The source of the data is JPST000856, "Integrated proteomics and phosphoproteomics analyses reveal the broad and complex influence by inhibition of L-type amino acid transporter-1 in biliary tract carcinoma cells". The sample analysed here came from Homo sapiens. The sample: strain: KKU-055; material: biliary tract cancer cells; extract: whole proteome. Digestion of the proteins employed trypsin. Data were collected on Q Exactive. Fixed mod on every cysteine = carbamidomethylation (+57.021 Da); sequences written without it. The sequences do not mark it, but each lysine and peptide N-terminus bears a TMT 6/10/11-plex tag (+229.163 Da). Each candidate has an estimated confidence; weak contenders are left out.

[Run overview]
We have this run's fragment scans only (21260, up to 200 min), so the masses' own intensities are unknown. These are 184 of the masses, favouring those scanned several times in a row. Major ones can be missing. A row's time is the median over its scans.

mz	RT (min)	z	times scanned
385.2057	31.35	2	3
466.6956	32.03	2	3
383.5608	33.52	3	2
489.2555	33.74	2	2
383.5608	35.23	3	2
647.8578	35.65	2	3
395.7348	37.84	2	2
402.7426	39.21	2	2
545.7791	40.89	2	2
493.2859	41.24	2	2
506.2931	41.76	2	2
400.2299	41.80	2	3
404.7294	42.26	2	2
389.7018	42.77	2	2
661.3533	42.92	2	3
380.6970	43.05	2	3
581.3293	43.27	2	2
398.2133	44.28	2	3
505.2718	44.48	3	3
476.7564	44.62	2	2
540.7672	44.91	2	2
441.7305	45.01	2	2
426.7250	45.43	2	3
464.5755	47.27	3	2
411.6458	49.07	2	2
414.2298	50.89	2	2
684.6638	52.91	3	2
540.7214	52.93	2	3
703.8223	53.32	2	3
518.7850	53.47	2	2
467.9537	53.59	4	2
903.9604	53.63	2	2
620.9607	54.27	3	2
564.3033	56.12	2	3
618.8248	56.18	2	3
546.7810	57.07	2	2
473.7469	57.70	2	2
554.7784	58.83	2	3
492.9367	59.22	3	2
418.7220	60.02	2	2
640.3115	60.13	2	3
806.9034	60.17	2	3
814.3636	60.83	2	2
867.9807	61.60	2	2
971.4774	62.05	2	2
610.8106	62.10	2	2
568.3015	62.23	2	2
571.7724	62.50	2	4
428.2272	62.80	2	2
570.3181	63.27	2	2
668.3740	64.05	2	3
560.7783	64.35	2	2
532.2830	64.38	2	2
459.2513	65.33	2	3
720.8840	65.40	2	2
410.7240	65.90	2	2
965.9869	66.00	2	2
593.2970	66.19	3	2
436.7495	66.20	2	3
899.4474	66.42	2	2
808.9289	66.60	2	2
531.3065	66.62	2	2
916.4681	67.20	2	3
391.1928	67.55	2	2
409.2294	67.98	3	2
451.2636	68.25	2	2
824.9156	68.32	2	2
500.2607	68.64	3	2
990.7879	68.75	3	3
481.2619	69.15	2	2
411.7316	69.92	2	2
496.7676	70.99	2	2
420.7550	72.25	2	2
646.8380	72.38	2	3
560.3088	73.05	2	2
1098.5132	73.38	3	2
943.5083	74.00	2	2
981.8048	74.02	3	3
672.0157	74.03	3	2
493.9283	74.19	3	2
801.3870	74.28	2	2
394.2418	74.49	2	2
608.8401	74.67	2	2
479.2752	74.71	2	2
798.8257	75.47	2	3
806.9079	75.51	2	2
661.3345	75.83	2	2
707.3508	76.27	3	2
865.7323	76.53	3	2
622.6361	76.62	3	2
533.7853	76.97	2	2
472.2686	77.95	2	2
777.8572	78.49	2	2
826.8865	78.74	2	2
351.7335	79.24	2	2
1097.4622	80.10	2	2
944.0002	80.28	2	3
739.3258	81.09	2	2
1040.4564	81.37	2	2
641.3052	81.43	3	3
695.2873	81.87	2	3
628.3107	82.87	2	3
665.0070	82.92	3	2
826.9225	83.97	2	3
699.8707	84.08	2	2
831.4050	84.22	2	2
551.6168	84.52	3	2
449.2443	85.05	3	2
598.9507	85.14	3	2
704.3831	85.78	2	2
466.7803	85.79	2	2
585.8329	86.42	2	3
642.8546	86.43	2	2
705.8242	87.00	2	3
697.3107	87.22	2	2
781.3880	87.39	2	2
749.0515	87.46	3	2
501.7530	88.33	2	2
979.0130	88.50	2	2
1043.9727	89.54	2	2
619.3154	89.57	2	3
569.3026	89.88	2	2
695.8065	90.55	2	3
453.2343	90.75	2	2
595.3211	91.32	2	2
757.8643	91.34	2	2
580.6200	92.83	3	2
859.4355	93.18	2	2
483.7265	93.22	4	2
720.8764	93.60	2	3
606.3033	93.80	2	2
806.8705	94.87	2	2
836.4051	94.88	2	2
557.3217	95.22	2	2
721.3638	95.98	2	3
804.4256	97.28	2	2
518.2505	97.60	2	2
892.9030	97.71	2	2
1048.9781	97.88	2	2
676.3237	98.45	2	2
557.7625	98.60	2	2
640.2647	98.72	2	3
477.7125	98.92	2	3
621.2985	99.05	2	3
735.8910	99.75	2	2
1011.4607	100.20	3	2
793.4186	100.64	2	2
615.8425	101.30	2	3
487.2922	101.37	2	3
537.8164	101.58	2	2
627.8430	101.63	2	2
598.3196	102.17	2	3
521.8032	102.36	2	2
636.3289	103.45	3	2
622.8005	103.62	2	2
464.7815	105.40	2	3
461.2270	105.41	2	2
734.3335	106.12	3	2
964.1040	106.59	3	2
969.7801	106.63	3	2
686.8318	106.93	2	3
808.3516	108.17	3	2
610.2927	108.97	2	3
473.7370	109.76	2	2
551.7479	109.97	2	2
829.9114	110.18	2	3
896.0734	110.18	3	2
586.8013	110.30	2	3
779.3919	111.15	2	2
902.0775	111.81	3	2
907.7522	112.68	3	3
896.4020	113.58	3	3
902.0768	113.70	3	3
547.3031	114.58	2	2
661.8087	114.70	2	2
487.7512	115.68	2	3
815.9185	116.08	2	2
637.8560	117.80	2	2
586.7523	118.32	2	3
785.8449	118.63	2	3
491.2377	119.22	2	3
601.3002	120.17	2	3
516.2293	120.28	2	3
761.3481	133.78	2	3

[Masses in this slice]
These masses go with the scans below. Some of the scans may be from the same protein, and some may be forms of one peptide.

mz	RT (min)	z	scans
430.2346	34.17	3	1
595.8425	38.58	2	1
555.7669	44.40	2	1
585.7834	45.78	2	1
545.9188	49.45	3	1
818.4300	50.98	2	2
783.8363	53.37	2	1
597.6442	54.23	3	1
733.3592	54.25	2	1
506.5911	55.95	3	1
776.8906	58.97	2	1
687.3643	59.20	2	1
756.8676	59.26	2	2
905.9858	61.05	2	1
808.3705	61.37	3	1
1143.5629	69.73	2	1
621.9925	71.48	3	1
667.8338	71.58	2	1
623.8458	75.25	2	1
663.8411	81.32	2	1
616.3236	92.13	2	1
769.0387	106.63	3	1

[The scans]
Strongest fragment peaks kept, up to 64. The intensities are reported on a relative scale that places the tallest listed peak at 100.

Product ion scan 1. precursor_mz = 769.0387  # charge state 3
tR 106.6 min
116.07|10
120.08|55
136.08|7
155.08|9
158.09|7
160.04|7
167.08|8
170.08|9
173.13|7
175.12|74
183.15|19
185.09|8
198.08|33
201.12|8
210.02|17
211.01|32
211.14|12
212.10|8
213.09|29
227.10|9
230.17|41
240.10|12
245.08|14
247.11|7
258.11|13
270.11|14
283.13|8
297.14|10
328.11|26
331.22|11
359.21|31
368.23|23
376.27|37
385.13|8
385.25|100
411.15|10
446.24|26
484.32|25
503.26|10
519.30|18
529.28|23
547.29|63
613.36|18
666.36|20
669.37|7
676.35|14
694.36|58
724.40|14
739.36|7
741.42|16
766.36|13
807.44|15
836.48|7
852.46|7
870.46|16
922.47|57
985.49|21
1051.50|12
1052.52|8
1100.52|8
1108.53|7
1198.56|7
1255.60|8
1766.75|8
Explained peaks: y1 +R (175.12) | y3 +PL (385.25) | y4 +V (484.32) | y5 +E (613.36) | y6 +Q (741.42) | y7 +E (870.46) | y8 +D (985.49) | y9 +D (1100.52) | b1 +E (359.21) | b2 +S (446.24) | b3 +T (547.29) | b4 +F (694.36) | b5 +L (807.44) | b6 +D (922.47) | b7 +E (1051.50) | b8 +G (1108.53) | y1-NH3 (158.09) | y3-NH3 (368.23) | y6-NH3 (724.40) | y7-H2O (852.46) | b3-H2O (529.28) | b4-H2O (676.35) | a1 (331.22) | a3 (519.30) | a4 (666.36) | internal GP (155.08) | internal PL-CO (183.15) | internal PD-CO (185.09) | internal PL (211.14) | internal PD (213.09) | internal EQ-H2O (240.10) | internal DE (245.08) | internal EQ (258.11) | internal GPD (270.11) | internal PDD (328.11) | internal GPDD (385.13) | imm F (120.08) | tag ion (230.17)
Leading candidate: ESTFLDEGPDDEQEVPLR
Estimated probability: 0.99
Source protein: Microtubule-associated protein 1A (MAP1A, P78559)

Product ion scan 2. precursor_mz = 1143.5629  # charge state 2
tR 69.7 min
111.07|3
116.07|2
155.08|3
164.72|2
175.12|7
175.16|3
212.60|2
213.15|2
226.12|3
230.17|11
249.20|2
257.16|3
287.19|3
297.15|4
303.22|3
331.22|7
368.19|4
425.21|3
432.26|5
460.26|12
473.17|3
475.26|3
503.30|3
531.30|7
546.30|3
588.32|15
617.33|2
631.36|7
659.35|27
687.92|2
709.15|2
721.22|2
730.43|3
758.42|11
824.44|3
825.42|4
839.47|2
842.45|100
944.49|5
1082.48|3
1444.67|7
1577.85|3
Explained peaks: y1 +R (175.12) | y5 (475.26) | y6 +A (546.30) | y7 +A (617.33) | y10 +PGA (842.45) | b1 +T (331.22) | b2 +E (460.26) | b3 +A (531.30) | b4 +G (588.32) | b5 +A (659.35) | b6 +V (758.42) | b8 +GE (944.49) | b14 (1444.67) | y2-NH3 (257.16) | y10-H2O (824.44) | y10-NH3 (825.42) | a1 (303.22) | a2 (432.26) | a3 (503.30) | a5 (631.36) | a6 (730.43) | internal PG (155.08) | internal PGA (226.12) | internal PGAA (297.15) | internal PGAAA (368.19) | internal PGAAAG (425.21) | tag ion (230.17)
Leading candidate: TEAGAVGEAGGAEDPGAAAGGSVR
Estimated probability: 0.99
Source protein: Nonsense-mediated mRNA decay factor SMG8 (SMG8, Q8ND04)

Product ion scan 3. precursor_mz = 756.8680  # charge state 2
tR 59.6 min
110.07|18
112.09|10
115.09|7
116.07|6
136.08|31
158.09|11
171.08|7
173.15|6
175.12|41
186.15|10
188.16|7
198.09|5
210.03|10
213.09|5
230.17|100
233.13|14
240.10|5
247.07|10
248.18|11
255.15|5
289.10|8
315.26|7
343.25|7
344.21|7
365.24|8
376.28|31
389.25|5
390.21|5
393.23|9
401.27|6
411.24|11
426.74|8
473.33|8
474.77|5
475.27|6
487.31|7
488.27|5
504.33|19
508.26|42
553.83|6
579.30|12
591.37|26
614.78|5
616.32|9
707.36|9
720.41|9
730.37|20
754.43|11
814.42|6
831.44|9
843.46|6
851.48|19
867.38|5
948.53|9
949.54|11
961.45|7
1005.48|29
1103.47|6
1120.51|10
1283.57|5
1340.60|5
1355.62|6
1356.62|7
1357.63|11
Explained peaks: y1 +R (175.12) | y3 +TI (389.25) | y8 (1005.48) | y9 +N(deam) (1120.51) | b1 +Y (393.23) | b2 +N(deam) (508.26) | b3 +A (579.30) | b4 +Q (707.36) | b5 +C (867.38) | y1-NH3 (158.09) | y9-NH3 (1103.47) | a1 (365.24) | imm R-NH3 (112.09) | imm Y (136.08) | tag ion (230.17)
Leading candidate: YN(deam)AQCQETIR
Estimated probability: 0.99
Source protein: Midkine (MDK, P21741)

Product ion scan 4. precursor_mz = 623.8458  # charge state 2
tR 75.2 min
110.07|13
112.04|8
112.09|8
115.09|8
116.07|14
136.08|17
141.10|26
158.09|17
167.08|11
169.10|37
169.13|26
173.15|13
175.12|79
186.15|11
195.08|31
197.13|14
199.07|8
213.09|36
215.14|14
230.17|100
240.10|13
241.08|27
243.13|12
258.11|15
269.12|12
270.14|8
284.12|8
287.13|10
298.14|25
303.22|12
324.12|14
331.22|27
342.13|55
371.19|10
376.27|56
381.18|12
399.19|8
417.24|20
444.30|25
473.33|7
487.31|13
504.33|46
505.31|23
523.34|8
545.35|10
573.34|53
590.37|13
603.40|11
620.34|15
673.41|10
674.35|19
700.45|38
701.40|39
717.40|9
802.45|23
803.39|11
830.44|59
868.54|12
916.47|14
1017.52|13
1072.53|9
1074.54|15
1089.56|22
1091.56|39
Explained peaks: y1 +R (175.12) | y3 +IE (417.24) | y5 +QE (674.35) | y6 +E (803.39) | y7 +L (916.47) | b1 +T (331.22) | b2 +L (444.30) | b3 +E (573.34) | b4 +Q (701.40) | b5 +E (830.44) | y1-NH3 (158.09) | y2-NH3 (287.13) | a1 (303.22) | a3 (545.35) | a4 (673.41) | a5 (802.45) | internal LEQ (371.19) | imm R-NH3 (112.09) | tag ion (230.17)
Leading candidate: TLEQEIER
Estimated probability: 0.99
Source protein: DnaJ homolog subfamily C member 17 (DNAJC17, Q9NVM6)

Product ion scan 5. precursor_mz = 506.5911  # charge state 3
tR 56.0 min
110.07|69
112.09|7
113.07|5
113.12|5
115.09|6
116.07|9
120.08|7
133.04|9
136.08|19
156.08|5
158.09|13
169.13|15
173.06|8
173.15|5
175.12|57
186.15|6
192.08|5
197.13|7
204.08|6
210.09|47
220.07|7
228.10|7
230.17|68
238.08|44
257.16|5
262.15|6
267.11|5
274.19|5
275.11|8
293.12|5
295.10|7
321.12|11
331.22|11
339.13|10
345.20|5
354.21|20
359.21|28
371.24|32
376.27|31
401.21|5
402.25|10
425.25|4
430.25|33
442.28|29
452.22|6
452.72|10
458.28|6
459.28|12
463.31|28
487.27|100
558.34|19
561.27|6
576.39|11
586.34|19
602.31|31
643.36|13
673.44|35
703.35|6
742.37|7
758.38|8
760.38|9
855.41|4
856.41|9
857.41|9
Explained peaks: y1 +R (175.12) | y2 +V (274.19) | y3 +P (371.24) | y4 +A (442.28) | y5 +C (602.31) | y6 +T (703.35) | y7 +G (760.38) | b1 +E (359.21) | b2 +A (430.25) | b3 +G (487.27) | b4 +V (586.34) | b5 +G (643.36) | b6 +N(deam) (758.38) | y1-NH3 (158.09) | y2-NH3 (257.16) | y3-NH3 (354.21) | y4-NH3 (425.25) | y7-H2O (742.37) | a1 (331.22) | a2 (402.25) | a3 (459.28) | a4 (558.34) | internal PV-CO (169.13) | internal GN(deam) (173.06) | internal PV (197.13) | imm R-NH3 (112.09) | imm C(cam) (133.04) | tag ion (230.17)
Leading candidate: EAGVGN(deam)GTCAPVR
Estimated probability: 0.99
Source protein: m7GpppX diphosphatase (DCPS, Q96C86)

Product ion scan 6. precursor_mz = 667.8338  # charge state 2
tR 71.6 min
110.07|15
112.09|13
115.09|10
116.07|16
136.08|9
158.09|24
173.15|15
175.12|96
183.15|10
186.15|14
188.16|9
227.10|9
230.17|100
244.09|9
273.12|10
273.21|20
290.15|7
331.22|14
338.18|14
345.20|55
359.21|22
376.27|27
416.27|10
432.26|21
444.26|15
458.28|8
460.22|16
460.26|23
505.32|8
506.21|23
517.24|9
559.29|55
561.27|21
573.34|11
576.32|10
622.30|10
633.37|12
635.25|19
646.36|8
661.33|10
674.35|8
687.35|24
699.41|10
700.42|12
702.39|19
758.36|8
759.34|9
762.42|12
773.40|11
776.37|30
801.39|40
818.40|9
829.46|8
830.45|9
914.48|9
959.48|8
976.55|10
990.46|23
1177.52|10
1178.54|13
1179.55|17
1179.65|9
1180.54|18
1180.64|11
Explained peaks: y1 +R (175.12) | y2 +D (290.15) | y6 (776.37) | y8 +VD (990.46) | b1 +D (345.20) | b2 +V (444.26) | b3 +D (559.29) | b4 +Q (687.35) | b5 +N (801.39) | b6 +L (914.48) | y1-NH3 (158.09) | y2-NH3 (273.12) | y4-NH3 (517.24) | y6-H2O (758.36) | y6-NH3 (759.34) | a2 (416.27) | a5 (773.40) | imm R-NH3 (112.09) | tag ion (230.17)
Leading candidate: DVDQNLMDR
Estimated probability: 0.99
Source protein: Laminin subunit gamma-1 (LAMC1, P11047)

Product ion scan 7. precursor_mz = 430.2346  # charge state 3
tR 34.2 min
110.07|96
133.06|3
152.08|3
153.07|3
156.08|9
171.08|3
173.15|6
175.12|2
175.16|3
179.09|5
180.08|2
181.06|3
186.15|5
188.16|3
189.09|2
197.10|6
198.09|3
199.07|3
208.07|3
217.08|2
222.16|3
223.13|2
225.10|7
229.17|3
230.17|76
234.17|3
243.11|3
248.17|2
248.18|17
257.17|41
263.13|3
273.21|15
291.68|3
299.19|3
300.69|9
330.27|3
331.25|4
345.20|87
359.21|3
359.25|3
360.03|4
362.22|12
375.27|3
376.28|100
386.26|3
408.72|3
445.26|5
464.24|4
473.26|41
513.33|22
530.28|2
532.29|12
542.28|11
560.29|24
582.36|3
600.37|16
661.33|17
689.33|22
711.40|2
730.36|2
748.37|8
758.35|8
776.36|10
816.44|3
Explained peaks: y1 +K (376.28) | y2 +H (513.33) | y2^2 (257.17) | y3 +S (600.37) | y3^2 (300.69) | y5 +SE (816.44) | y5^2 (408.72) | b1 +N(deam) (345.20) | b2 +Q (473.26) | b3 +S (560.29) | b4 +E (689.33) | b5 +S (776.36) | y1-NH3 (359.25) | y3-H2O (582.36) | y3-H2O^2 (291.68) | y4-H2O (711.40) | y6-NH3^2 (464.24) | b3-H2O (542.28) | b5-H2O (758.35) | a2 (445.26) | a3 (532.29) | a4 (661.33) | a5 (748.37) | internal SE-CO (189.09) | internal SH-CO (197.10) | internal SE-H2O (199.07) | internal SE (217.08) | internal SH (225.10) | imm H (110.07) | tag ion (230.17)
Leading candidate: N(deam)QSESHK
Estimated probability: 0.99
Source protein: Early endosome antigen 1 (EEA1, Q15075)

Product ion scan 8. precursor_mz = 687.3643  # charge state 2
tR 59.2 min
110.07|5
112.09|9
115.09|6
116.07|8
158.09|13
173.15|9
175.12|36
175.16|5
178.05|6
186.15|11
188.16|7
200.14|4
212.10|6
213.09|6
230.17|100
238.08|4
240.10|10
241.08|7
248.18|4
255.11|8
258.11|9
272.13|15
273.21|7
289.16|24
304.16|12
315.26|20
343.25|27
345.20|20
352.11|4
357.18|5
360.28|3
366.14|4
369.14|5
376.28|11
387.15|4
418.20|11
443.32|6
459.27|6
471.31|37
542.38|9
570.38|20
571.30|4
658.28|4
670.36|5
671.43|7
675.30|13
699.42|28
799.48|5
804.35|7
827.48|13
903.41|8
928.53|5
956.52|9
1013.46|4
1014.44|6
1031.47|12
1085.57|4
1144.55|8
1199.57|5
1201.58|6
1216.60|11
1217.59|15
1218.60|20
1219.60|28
Explained peaks: y1 +R (175.12) | y2 +N (289.16) | y3 +E (418.20) | y5 +QE (675.30) | y6 +E (804.35) | y7 +V (903.41) | y8 +Q (1031.47) | b1 +L (343.25) | b2 +Q (471.31) | b3 +V (570.38) | b4 +E (699.42) | b5 +Q (827.48) | b6 +E (956.52) | b7 +E (1085.57) | y1-NH3 (158.09) | y2-NH3 (272.13) | y5-NH3 (658.28) | y8-H2O (1013.46) | y8-NH3 (1014.44) | a1 (315.26) | a2 (443.32) | a3 (542.38) | a4 (671.43) | a5 (799.48) | a6 (928.53) | internal EQ-H2O (240.10) | internal EQ (258.11) | internal QVE (357.18) | internal EQE-H2O (369.14) | internal EQE (387.15) | imm R-NH3 (112.09) | tag ion (230.17)
Leading candidate: LQVEQEENR
Estimated probability: 0.99
Source protein: Anaphase-promoting complex subunit 1 (ANAPC1, Q9H1A4)

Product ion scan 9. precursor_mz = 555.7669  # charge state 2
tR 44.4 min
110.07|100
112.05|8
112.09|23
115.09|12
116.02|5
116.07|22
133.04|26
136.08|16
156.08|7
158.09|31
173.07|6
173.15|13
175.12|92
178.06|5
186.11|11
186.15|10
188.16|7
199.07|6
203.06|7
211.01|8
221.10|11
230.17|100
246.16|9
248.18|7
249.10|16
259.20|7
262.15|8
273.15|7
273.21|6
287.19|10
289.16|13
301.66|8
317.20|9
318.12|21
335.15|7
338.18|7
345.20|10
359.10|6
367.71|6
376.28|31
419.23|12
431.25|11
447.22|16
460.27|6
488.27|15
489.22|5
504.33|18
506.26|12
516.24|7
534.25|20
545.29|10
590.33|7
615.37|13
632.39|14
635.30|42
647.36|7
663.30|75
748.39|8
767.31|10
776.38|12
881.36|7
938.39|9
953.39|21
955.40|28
Explained peaks: y1 +R (175.12) | y2 +C (335.15) | b1 +G (287.19) | b2 +C (447.22) | b3 +S (534.25) | b4 +E (663.30) | b5 +L (776.38) | y1-NH3 (158.09) | y2-NH3 (318.12) | b3-H2O (516.24) | a1 (259.20) | a2 (419.23) | a3 (506.26) | a4 (635.30) | a5 (748.39) | imm R-NH3 (112.09) | imm C(cam) (133.04) | tag ion (230.17)
Leading candidate: GCSELCR
Estimated probability: 0.90
Source protein: Signal-induced proliferation-associated 1-like protein 2 (SIPA1L2, Q9P2F8)

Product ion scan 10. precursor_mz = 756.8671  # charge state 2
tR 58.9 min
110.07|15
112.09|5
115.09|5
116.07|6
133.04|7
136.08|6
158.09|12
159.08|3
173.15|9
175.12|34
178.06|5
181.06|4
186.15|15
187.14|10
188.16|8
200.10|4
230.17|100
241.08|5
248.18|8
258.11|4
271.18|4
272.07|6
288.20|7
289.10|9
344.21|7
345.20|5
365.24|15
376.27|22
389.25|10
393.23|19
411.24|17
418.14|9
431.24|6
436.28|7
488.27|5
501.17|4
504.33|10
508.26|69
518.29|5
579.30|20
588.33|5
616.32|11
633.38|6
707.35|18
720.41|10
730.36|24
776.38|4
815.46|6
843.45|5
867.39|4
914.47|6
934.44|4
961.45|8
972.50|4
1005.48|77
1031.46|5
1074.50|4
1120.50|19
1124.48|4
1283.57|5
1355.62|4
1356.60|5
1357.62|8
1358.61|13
The same precursor as scan 3. Recurring here: scan 3's b2, b3, b4, b5, y1, y3, y8 and y9.
Explained peaks: y1 +R (175.12) | y2 +I (288.20) | y3 +T (389.25) | y4 +E (518.29) | y7 +QCQ (934.44) | y8 +A (1005.48) | y9 +N(deam) (1120.50) | b1 +Y (393.23) | b2 +N(deam) (508.26) | b3 +A (579.30) | b4 +Q (707.35) | b5 +C (867.39) | b7 +QE (1124.48) | y1-NH3 (158.09) | y2-NH3 (271.18) | a1 (365.24) | internal AQ (200.10) | internal QE (258.11) | internal QC (289.10) | internal CQE (418.14) | imm R-NH3 (112.09) | imm C(cam) (133.04) | imm Y (136.08) | tag ion (230.17)
Leading candidate: YN(deam)AQCQETIR
Estimated probability: 0.99
Source protein: Midkine (MDK, P21741)

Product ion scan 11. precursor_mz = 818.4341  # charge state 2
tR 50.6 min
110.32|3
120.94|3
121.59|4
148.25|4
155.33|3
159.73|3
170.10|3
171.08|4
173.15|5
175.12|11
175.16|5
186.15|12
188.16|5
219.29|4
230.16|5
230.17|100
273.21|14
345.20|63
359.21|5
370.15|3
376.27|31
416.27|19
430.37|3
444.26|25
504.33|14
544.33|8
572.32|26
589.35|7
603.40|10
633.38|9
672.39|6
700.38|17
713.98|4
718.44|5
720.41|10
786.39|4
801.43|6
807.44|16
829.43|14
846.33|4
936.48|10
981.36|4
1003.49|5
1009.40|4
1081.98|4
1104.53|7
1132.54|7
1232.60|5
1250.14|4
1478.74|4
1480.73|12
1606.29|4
Explained peaks: y1 +K (376.27) | y2 +Q (504.33) | y3 +E (633.38) | y4 +S (720.41) | y5 +S (807.44) | y6 +E (936.48) | b1 +D (345.20) | b2 +V (444.26) | b3 +Q (572.32) | b4 +Q (700.38) | b5 +E (829.43) | b7 +SS (1003.49) | b8 +E (1132.54) | a2 (416.27) | a3 (544.33) | a4 (672.39) | a5 (801.43) | a8 (1104.53) | tag ion (230.17)
Leading candidate: DVQQESSEQK
Estimated probability: 0.99
Source protein: Biorientation of chromosomes in cell division protein 1-like 1 (BOD1L1, Q8NFC6)

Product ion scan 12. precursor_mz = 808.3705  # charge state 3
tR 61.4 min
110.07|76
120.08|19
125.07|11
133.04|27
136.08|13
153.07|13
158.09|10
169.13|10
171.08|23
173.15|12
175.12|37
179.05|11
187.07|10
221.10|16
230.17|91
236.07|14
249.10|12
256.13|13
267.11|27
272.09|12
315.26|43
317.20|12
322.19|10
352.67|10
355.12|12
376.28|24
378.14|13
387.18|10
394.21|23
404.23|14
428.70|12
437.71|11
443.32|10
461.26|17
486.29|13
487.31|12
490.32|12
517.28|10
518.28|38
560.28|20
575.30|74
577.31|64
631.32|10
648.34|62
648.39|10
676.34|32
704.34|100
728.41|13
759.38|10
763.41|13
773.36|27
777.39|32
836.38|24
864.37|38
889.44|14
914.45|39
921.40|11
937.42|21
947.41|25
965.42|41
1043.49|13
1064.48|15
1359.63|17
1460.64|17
Explained peaks: y1 +R (175.12) | y2 +F (322.19) | y5 +PGT (577.31) | y6 +A (648.34) | y7 +E (777.39) | y8 +H (914.45) | y9 +E (1043.49) | y12 +STQ (1359.63) | b1 +S (317.20) | b2 +S (404.23) | b3 +G (461.26) | b4 +G (518.28) | b5 +G (575.30) | b6 +E (704.34) | b7 +C (864.37) | b8 +T (965.42) | b9 +V (1064.48) | y1-NH3 (158.09) | y5-NH3 (560.28) | y6-NH3 (631.32) | y7-H2O (759.38) | b8-H2O (947.41) | a6 (676.34) | a7 (836.38) | a8 (937.42) | internal GE (187.07) | internal EH-H2O (249.10) | internal PGT (256.13) | internal EH (267.11) | imm H (110.07) | imm F (120.08) | imm C(cam) (133.04) | tag ion (230.17)
Leading candidate: SSGGGECTVSTQEHEAPGTFR
Estimated probability: 0.90
Source protein: E3 ubiquitin-protein ligase DTX3L (DTX3L, Q8TDB6)

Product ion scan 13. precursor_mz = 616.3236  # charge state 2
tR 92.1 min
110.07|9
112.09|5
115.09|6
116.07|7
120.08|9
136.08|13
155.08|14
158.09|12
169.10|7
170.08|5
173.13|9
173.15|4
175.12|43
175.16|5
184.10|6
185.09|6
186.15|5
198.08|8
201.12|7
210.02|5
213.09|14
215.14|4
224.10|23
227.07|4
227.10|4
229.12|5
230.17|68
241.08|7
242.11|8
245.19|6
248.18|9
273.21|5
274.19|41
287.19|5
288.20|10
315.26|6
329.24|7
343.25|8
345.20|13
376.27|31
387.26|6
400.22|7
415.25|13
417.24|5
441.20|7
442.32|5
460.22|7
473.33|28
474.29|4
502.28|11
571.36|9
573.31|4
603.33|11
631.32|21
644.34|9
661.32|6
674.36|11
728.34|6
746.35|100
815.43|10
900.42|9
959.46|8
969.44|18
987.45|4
Explained peaks: y2 +LL (245.19) | b1 +G (287.19) | b2 +Q (415.25) | b3 +S (502.28) | b4 +E (631.32) | b5 +D (746.35) | b7 +PG (900.42) | b8 +S (987.45) | b5-H2O (728.34) | b8-H2O (969.44) | a2 (387.26) | a3 (474.29) | a4 (603.33) | a8 (959.46) | internal PGS-H2O (224.10) | internal PGS (242.11) | tag ion (230.17)
Leading candidate: GQSEDPGSLL
Estimated probability: 0.99
Source protein: Amino acid transporter heavy chain SLC3A2 (SLC3A2, P08195)

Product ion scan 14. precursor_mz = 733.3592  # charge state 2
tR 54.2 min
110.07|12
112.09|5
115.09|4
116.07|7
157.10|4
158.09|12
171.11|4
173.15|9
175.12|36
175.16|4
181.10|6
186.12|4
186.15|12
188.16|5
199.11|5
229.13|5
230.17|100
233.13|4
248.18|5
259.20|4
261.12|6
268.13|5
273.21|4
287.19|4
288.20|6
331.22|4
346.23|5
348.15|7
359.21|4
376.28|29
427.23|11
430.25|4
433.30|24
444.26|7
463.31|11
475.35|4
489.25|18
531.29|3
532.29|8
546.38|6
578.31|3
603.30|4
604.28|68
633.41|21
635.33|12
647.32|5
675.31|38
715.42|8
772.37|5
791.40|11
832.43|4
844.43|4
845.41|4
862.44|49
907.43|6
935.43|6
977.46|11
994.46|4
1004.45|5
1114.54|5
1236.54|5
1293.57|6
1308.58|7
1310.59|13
Explained peaks: y1 +R (175.12) | y4 +PTA (444.26) | y5 +S (531.29) | y7 +PY (791.40) | y8 +A (862.44) | y9 +D (977.46) | b1 +G (287.19) | b3 +SD (489.25) | b4 +D (604.28) | b5 +A (675.31) | b6 +P (772.37) | b7 +Y (935.43) | y1-NH3 (158.09) | y2-NH3 (229.13) | y4-NH3 (427.23) | y8-H2O (844.43) | y8-NH3 (845.41) | b8-H2O (1004.45) | a1 (259.20) | a2 (346.23) | a5 (647.32) | a7 (907.43) | internal PT-CO (171.11) | internal PT-H2O (181.10) | internal PT (199.11) | internal PY-CO (233.13) | internal PY (261.12) | internal PYS (348.15) | imm R-NH3 (112.09) | tag ion (230.17)
Leading candidate: GSDDAPYSPTAR
Estimated probability: 0.99
Source protein: Lysine-specific demethylase PHF2 (PHF2, O75151)

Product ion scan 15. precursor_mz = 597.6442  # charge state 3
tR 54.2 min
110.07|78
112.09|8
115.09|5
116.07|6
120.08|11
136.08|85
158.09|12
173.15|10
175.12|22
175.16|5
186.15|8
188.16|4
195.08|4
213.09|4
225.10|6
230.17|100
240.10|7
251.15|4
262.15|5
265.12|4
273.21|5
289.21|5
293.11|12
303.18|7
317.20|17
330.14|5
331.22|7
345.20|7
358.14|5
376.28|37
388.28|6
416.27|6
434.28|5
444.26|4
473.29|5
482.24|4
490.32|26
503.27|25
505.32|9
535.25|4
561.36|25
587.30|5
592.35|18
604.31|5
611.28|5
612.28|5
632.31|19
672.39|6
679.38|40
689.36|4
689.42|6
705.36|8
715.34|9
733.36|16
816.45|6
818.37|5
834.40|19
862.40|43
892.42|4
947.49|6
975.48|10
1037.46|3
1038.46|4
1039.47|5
Explained peaks: y1 +K (376.28) | y2 +E (505.32) | y3 +S (592.35) | y4 +S (679.38) | y5 +H (816.45) | b1 +T (331.22) | b3 +GD (503.27) | b4 +E (632.31) | b5 +T (733.36) | b6 +E (862.40) | b7 +L (975.48) | b5-H2O (715.34) | a4 (604.31) | a5 (705.36) | a6 (834.40) | a7 (947.49) | imm H (110.07) | tag ion (230.17)
Leading candidate: TGDETELHSSEK
Estimated probability: 0.99
Source protein: Biorientation of chromosomes in cell division protein 1-like 1 (BOD1L1, Q8NFC6)

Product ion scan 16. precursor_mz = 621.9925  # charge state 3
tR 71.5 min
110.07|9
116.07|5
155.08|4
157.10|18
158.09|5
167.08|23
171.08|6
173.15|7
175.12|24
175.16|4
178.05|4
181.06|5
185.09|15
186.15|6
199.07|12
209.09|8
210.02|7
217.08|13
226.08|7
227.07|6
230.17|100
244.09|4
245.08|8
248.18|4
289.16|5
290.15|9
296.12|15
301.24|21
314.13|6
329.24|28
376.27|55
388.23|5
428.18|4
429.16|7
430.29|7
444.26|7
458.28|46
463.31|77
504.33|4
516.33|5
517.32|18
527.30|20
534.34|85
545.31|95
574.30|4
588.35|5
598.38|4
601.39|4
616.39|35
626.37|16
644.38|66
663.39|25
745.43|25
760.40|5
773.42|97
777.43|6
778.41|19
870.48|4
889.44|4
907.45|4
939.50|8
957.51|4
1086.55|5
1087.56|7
Explained peaks: y1 +K (376.27) | y2 +S (463.31) | y3 +A (534.34) | y4 +E (663.39) | y5 +N(deam) (778.41) | y6 +E (907.45) | b1 +V (329.24) | b2 +E (458.28) | b3 +S (545.31) | b4 +V (644.38) | b5 +E (773.42) | b6 +P (870.48) | b7 +S (957.51) | b8 +E (1086.55) | y3-H2O (516.33) | y5-H2O (760.40) | y6-H2O (889.44) | b3-H2O (527.30) | b4-H2O (626.37) | b7-H2O (939.50) | a1 (301.24) | a2 (430.29) | a3 (517.32) | a4 (616.39) | a5 (745.43) | internal PS-CO (157.10) | internal PS-H2O (167.08) | internal PS (185.09) | internal ES-H2O (199.07) | internal ES (217.08) | internal EN(deam)-H2O (227.07) | internal EN(deam) (245.08) | internal EPS-H2O (296.12) | internal EPS (314.13) | internal PSEN(deam) (429.16) | tag ion (230.17)
Leading candidate: VESVEPSEN(deam)EASK
Estimated probability: 0.98
Source protein: Pinin (PNN, Q9H307)

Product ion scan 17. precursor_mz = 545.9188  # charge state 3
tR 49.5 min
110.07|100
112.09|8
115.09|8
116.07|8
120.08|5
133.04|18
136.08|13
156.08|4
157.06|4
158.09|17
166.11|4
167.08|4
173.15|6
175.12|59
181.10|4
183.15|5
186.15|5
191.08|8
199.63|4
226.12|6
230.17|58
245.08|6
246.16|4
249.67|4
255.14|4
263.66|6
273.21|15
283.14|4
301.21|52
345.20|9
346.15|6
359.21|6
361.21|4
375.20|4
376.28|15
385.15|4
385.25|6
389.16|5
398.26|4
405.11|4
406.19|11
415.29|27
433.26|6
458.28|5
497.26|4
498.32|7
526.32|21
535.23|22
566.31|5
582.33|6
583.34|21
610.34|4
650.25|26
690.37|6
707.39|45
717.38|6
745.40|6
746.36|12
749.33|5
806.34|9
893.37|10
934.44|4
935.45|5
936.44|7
Explained peaks: y1 +R (175.12) | y2 +A (246.16) | y3 +C (406.19) | y4 +E (535.23) | y5 +D (650.25) | y6 +V (749.33) | y7 +G (806.34) | y8 +S (893.37) | b1 +A (301.21) | b2 +P (398.26) | b3 +Q (526.32) | b4 +G (583.34) | y1-NH3 (158.09) | y3-NH3 (389.16) | b4-NH3 (566.31) | a1 (273.21) | a3 (498.32) | internal PQG (283.14) | internal DEC (405.11) | imm R-NH3 (112.09) | imm C(cam) (133.04) | tag ion (230.17)
Leading candidate: APQGCSGVDECAR
Estimated probability: 0.99
Source protein: Pre-B-cell leukemia transcription factor-interacting protein 1 (PBXIP1, Q96AQ6)

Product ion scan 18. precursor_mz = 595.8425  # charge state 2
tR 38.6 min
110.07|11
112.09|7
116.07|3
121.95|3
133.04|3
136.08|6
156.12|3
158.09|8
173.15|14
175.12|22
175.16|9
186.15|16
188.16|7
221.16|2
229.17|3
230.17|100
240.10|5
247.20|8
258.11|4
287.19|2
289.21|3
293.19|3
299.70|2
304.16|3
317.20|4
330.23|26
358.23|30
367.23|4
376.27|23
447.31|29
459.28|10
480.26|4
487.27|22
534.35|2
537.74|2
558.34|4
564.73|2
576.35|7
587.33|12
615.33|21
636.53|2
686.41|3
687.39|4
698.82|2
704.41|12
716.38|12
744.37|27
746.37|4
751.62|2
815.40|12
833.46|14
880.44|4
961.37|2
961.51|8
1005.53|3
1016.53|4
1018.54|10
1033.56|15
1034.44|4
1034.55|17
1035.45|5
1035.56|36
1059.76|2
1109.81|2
Explained peaks: -
Leading candidate: no reliable match

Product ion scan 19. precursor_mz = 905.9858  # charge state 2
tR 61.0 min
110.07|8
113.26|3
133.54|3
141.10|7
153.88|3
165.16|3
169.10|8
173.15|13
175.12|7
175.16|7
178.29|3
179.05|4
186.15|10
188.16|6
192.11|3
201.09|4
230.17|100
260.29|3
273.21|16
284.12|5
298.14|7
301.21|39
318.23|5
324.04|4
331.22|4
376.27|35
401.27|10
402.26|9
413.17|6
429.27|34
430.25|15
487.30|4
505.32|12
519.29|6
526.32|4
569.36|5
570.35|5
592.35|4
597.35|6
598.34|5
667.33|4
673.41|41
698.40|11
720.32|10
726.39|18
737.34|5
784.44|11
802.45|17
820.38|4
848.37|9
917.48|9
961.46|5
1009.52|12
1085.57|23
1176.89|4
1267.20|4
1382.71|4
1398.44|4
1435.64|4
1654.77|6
Explained peaks: y1 +K (376.27) | y2 +E (505.32) | y4 +PA (673.41) | y5 +E (802.45) | y6 +D (917.48) | y8 +PA (1085.57) | y11 +PAQ(deam) (1382.71) | b1 +A (301.21) | b2 +Q (429.27) | b3 +P (526.32) | b4 +A (597.35) | b5 +Q(deam) (726.39) | b8 +PAD (1009.52) | y2-H2O (487.30) | y5-H2O (784.44) | a1 (273.21) | a2 (401.27) | a4 (569.36) | a5 (698.40) | internal PA-CO (141.10) | internal PA (169.10) | internal AQ(deam) (201.09) | internal PAD (284.12) | internal PAQ(deam) (298.14) | internal Q(deam)PAD (413.17) | tag ion (230.17)
Leading candidate: AQPAQ(deam)PADEPAEK
Estimated probability: 0.95
Source protein: Proteasome subunit alpha type-1 (PSMA1, P25786)

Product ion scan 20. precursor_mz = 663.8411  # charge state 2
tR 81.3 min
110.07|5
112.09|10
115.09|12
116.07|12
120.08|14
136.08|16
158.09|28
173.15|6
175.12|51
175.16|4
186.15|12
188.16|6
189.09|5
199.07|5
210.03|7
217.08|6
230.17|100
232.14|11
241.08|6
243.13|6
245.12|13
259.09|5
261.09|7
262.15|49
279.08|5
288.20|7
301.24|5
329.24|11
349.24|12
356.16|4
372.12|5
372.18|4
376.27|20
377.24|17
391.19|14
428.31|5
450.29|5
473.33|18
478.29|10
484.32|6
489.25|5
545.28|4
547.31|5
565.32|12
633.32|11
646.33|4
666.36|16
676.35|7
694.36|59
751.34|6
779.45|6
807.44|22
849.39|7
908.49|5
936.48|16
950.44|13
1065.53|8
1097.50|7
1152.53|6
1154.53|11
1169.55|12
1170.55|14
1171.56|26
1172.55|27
Explained peaks: y1 +R (175.12) | y2 +S (262.15) | y3 +E (391.19) | y5 +LE (633.32) | y7 +SE (849.39) | y8 +T (950.44) | b1 +F (377.24) | b2 +T (478.29) | b3 +S (565.32) | b4 +E (694.36) | b5 +L (807.44) | b6 +E (936.48) | b7 +E (1065.53) | y1-NH3 (158.09) | y2-NH3 (245.12) | b3-H2O (547.31) | b4-H2O (676.35) | a1 (349.24) | a2 (450.29) | a4 (666.36) | a5 (779.45) | a6 (908.49) | internal TS (189.09) | internal SE-H2O (199.07) | internal SE (217.08) | internal EE-H2O (241.08) | internal EL (243.13) | internal EE (259.09) | internal ELE (372.18) | imm R-NH3 (112.09) | imm F (120.08) | tag ion (230.17)
Leading candidate: FTSELEESR
Estimated probability: 0.99
Source protein: Signal-induced proliferation-associated 1-like protein 2 (SIPA1L2, Q9P2F8)

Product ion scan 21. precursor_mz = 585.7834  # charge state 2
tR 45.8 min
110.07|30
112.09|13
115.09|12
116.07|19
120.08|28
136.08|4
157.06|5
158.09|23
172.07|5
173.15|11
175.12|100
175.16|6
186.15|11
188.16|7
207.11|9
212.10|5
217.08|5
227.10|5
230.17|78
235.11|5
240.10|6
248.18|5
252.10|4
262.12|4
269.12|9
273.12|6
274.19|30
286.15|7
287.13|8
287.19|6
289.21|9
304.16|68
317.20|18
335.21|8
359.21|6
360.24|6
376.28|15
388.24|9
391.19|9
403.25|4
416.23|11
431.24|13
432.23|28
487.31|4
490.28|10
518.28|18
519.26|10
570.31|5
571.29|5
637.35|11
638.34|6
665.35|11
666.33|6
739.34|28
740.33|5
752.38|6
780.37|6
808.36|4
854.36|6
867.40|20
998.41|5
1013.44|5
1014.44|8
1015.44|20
Explained peaks: y1 +R (175.12) | y2 +E (304.16) | y6 (740.33) | y7 +N (854.36) | b1 +S (317.20) | b2 +N (431.24) | b3 +S (518.28) | b4 +F (665.35) | b5 +S (752.38) | b6 +D (867.40) | y1-NH3 (158.09) | y2-H2O (286.15) | y2-NH3 (287.13) | a1 (289.21) | a2 (403.25) | a3 (490.28) | a4 (637.35) | internal SF-CO (207.11) | internal SF (235.11) | imm R-NH3 (112.09) | imm F (120.08) | tag ion (230.17)
Leading candidate: SNSFSDER
Estimated probability: 0.99
Source protein: Neuroblast differentiation-associated protein AHNAK (AHNAK, Q09666)

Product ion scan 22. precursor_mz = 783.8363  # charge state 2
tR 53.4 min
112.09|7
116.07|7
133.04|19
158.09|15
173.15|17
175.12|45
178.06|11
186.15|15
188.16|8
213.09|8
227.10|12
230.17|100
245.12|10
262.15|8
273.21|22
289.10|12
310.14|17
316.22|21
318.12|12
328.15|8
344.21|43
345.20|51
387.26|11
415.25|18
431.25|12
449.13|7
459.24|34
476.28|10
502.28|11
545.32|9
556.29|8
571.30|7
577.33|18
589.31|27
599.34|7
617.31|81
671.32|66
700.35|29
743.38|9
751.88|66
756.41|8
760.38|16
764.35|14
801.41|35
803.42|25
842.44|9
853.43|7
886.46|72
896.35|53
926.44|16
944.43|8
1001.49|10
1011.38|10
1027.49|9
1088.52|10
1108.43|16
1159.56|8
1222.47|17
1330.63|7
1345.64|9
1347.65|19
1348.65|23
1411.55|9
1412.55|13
Explained peaks: y1 +R (175.12) | y6 (896.35) | y7 +D (1011.38) | y8 +P (1108.43) | y9 +N (1222.47) | b1 +D (345.20) | b2 +N (459.24) | b3 +P (556.29) | b4 +D (671.32) | b6 +LC (944.43) | y1-NH3 (158.09) | y2-NH3 (318.12) | a2 (431.25) | internal CQC (449.13) | imm R-NH3 (112.09) | imm C(cam) (133.04) | tag ion (230.17)
Leading candidate: DNPDLCQCCR
Estimated probability: 0.99
Source protein: Natural cytotoxicity triggering receptor 3 ligand 1 (NCR3LG1, Q68D85)
Another precursor seems to contribute: NASDM(ox)PETITSR (2+), giving y2 (262.15) | b2 (415.25) | y4 (476.28) | b3 (502.28) | y5 (577.33) | b4 (617.31) | b5 (764.35) | y7 (803.42)

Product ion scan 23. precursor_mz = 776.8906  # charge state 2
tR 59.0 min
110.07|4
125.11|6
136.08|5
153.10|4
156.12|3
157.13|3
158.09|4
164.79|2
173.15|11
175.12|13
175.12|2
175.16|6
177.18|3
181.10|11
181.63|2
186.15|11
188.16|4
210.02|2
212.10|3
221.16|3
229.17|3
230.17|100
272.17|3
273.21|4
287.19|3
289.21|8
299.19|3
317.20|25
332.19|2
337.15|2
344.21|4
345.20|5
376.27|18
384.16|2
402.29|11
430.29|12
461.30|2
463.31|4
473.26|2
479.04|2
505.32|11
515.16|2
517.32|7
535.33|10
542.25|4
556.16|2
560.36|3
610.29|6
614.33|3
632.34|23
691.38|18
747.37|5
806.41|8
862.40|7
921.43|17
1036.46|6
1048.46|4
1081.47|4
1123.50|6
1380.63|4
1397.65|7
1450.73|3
Explained peaks: y1 +K (376.27) | y2 +E (505.32) | y4 +GE (691.38) | y5 +D (806.41) | y6 +D (921.43) | y7 +N(deam) (1036.46) | y8 +S (1123.50) | b1 +S (317.20) | b2 +I (430.29) | b3 +S (517.32) | b4 +N(deam) (632.34) | b5 +D (747.37) | b6 +D (862.40) | b8 +GE (1048.46) | b4-H2O (614.33) | a1 (289.21) | a2 (402.29) | tag ion (230.17)
Leading candidate: SISN(deam)DDGEEK
Estimated probability: 0.99
Source protein: Biorientation of chromosomes in cell division protein 1-like 1 (BOD1L1, Q8NFC6)

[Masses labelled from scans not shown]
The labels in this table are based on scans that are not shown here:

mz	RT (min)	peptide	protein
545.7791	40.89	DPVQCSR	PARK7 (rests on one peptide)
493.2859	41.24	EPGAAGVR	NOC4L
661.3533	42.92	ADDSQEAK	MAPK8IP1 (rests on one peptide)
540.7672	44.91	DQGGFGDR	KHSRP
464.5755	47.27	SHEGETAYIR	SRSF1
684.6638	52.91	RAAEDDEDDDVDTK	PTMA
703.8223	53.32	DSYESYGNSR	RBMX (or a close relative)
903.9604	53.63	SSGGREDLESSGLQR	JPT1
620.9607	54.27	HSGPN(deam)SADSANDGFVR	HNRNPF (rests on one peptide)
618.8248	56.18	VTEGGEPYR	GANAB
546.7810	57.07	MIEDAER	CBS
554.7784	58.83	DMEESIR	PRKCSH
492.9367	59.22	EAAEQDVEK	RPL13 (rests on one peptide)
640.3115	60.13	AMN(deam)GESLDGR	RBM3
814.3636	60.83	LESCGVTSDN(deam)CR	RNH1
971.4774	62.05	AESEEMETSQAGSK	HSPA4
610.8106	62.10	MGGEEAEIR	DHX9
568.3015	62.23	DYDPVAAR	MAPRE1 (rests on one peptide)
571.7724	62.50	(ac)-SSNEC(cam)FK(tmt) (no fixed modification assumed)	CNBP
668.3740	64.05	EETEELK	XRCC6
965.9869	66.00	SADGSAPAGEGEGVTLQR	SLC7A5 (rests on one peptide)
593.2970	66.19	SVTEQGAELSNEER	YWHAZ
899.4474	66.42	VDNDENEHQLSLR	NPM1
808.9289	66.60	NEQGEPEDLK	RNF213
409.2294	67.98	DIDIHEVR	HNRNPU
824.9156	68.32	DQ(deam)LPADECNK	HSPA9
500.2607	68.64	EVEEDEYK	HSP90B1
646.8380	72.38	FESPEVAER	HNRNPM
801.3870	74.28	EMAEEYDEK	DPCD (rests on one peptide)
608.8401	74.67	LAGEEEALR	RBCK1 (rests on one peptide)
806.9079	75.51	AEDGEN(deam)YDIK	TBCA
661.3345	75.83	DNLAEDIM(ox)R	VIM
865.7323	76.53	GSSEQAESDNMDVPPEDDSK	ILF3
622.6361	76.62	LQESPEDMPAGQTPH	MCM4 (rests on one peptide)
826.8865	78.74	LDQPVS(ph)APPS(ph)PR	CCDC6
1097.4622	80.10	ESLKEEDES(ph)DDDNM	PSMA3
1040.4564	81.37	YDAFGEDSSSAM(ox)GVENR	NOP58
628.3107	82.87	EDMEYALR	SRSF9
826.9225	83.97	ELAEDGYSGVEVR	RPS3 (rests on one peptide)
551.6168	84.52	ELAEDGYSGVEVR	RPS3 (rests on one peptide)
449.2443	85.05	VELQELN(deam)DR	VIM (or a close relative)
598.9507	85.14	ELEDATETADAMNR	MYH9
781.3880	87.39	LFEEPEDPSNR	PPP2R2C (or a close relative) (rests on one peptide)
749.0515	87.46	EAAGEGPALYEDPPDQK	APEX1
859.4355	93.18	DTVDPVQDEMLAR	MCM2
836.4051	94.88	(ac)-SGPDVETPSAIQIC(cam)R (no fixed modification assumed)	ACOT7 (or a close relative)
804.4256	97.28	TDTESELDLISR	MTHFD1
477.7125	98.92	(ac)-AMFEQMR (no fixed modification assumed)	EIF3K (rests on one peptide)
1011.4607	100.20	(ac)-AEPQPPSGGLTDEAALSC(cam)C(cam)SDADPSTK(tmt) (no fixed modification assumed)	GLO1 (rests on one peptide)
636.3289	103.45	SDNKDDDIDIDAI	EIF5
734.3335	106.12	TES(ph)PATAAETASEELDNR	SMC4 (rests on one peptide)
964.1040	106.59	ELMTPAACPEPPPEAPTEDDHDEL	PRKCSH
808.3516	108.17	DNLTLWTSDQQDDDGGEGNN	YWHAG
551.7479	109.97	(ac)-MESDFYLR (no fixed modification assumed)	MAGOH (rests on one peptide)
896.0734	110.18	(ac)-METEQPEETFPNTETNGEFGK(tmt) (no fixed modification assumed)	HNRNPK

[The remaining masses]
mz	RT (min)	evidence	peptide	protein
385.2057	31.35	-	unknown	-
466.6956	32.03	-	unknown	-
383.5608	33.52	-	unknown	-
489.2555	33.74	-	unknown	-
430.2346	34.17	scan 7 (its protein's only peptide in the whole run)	N(deam)QSESHK	EEA1 (rests on one peptide)
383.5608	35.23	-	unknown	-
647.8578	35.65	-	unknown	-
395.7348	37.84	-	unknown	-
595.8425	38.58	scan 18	unknown	-
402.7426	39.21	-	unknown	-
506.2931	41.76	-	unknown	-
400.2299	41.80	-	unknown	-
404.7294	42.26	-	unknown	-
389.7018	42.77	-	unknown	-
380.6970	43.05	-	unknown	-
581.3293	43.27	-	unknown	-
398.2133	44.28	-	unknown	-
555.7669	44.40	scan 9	GCSELCR	SIPA1L2
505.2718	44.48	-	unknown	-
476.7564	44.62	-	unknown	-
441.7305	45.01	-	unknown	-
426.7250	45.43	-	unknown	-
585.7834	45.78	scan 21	SNSFSDER	AHNAK
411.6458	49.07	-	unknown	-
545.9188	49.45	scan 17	APQGCSGVDECAR	PBXIP1
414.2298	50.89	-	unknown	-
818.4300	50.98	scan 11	DVQQESSEQK	BOD1L1
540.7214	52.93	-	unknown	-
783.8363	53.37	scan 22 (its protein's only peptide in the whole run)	DNPDLCQCCR	NCR3LG1 (rests on one peptide)
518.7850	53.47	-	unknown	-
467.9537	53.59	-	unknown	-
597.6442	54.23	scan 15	TGDETELHSSEK	BOD1L1
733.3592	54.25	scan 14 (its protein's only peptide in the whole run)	GSDDAPYSPTAR	PHF2 (rests on one peptide)
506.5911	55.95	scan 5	EAGVGN(deam)GTCAPVR	DCPS
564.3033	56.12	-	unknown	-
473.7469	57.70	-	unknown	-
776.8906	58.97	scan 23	SISN(deam)DDGEEK	BOD1L1
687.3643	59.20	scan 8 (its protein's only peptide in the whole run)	LQVEQEENR	ANAPC1 (rests on one peptide)
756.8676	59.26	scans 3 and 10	YN(deam)AQCQETIR	MDK
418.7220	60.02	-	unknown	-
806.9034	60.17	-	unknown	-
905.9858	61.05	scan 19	AQPAQ(deam)PADEPAEK	PSMA1
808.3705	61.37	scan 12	SSGGGECTVSTQEHEAPGTFR	DTX3L
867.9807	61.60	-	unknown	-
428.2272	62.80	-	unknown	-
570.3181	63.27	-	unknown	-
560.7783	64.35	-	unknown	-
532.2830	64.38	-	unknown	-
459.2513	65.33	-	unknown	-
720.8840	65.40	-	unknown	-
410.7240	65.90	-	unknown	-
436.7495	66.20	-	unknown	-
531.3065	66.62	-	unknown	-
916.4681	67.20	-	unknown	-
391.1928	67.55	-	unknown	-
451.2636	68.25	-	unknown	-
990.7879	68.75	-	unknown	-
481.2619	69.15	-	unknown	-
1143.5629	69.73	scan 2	TEAGAVGEAGGAEDPGAAAGGSVR	SMG8
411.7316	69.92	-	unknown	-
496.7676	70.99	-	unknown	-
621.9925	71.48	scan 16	VESVEPSEN(deam)EASK	PNN
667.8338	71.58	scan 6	DVDQNLMDR	LAMC1
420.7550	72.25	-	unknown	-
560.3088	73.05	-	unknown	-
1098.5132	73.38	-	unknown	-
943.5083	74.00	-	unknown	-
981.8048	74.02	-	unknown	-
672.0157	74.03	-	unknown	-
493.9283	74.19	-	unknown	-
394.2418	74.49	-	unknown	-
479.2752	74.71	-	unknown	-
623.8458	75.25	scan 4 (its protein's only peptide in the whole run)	TLEQEIER	DNAJC17 (rests on one peptide)
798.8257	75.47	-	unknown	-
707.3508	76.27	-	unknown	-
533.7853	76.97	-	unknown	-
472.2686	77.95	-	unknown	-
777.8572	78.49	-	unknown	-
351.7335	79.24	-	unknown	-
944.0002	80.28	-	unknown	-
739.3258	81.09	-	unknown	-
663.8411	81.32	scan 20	FTSELEESR	SIPA1L2
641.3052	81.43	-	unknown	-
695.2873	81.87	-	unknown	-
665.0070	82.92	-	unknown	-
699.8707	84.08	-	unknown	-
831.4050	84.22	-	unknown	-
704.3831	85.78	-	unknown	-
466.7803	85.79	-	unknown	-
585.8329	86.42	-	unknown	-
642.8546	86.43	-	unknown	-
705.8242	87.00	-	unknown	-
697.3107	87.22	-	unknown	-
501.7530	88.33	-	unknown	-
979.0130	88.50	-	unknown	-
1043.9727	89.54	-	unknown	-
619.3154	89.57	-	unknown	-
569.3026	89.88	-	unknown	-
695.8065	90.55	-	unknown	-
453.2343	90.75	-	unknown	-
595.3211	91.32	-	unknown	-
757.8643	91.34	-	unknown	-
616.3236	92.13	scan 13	GQSEDPGSLL	SLC3A2
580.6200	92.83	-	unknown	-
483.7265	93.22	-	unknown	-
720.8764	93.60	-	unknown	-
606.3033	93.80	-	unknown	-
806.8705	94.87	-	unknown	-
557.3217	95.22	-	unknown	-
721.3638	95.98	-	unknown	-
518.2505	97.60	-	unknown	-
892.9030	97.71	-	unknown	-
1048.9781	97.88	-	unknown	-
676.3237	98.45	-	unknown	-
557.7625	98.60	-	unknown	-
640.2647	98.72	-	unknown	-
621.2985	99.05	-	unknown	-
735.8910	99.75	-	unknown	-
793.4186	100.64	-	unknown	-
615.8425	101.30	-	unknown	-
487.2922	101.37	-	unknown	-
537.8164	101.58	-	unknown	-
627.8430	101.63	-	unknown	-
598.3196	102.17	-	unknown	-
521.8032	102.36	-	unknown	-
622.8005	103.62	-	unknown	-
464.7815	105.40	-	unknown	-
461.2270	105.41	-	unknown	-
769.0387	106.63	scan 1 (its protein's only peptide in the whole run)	ESTFLDEGPDDEQEVPLR	MAP1A (rests on one peptide)
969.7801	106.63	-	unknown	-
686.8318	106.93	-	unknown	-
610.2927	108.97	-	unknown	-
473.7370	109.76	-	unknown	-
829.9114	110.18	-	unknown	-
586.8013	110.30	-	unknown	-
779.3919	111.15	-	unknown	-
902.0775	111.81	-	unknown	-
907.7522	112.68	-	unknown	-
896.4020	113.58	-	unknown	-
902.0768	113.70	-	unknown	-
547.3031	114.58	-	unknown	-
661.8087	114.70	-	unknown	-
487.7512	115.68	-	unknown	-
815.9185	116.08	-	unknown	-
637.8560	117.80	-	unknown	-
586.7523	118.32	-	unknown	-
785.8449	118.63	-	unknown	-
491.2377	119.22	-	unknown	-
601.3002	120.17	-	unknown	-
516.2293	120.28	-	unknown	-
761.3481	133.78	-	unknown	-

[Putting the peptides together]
- Scans 9 and 20: 2 peptides of Signal-induced proliferation-associated 1-like protein 2 (SIPA1L2, Q9P2F8). These scans cover residues 307-315 and 1033-1039 of its 1722 residues.
- Scans 11, 15 and 23: 3 peptides of Biorientation of chromosomes in cell division protein 1-like 1 (BOD1L1, Q8NFC6). These scans cover residues 306-315, 753-764 and 2930-2939 of its 3051 residues.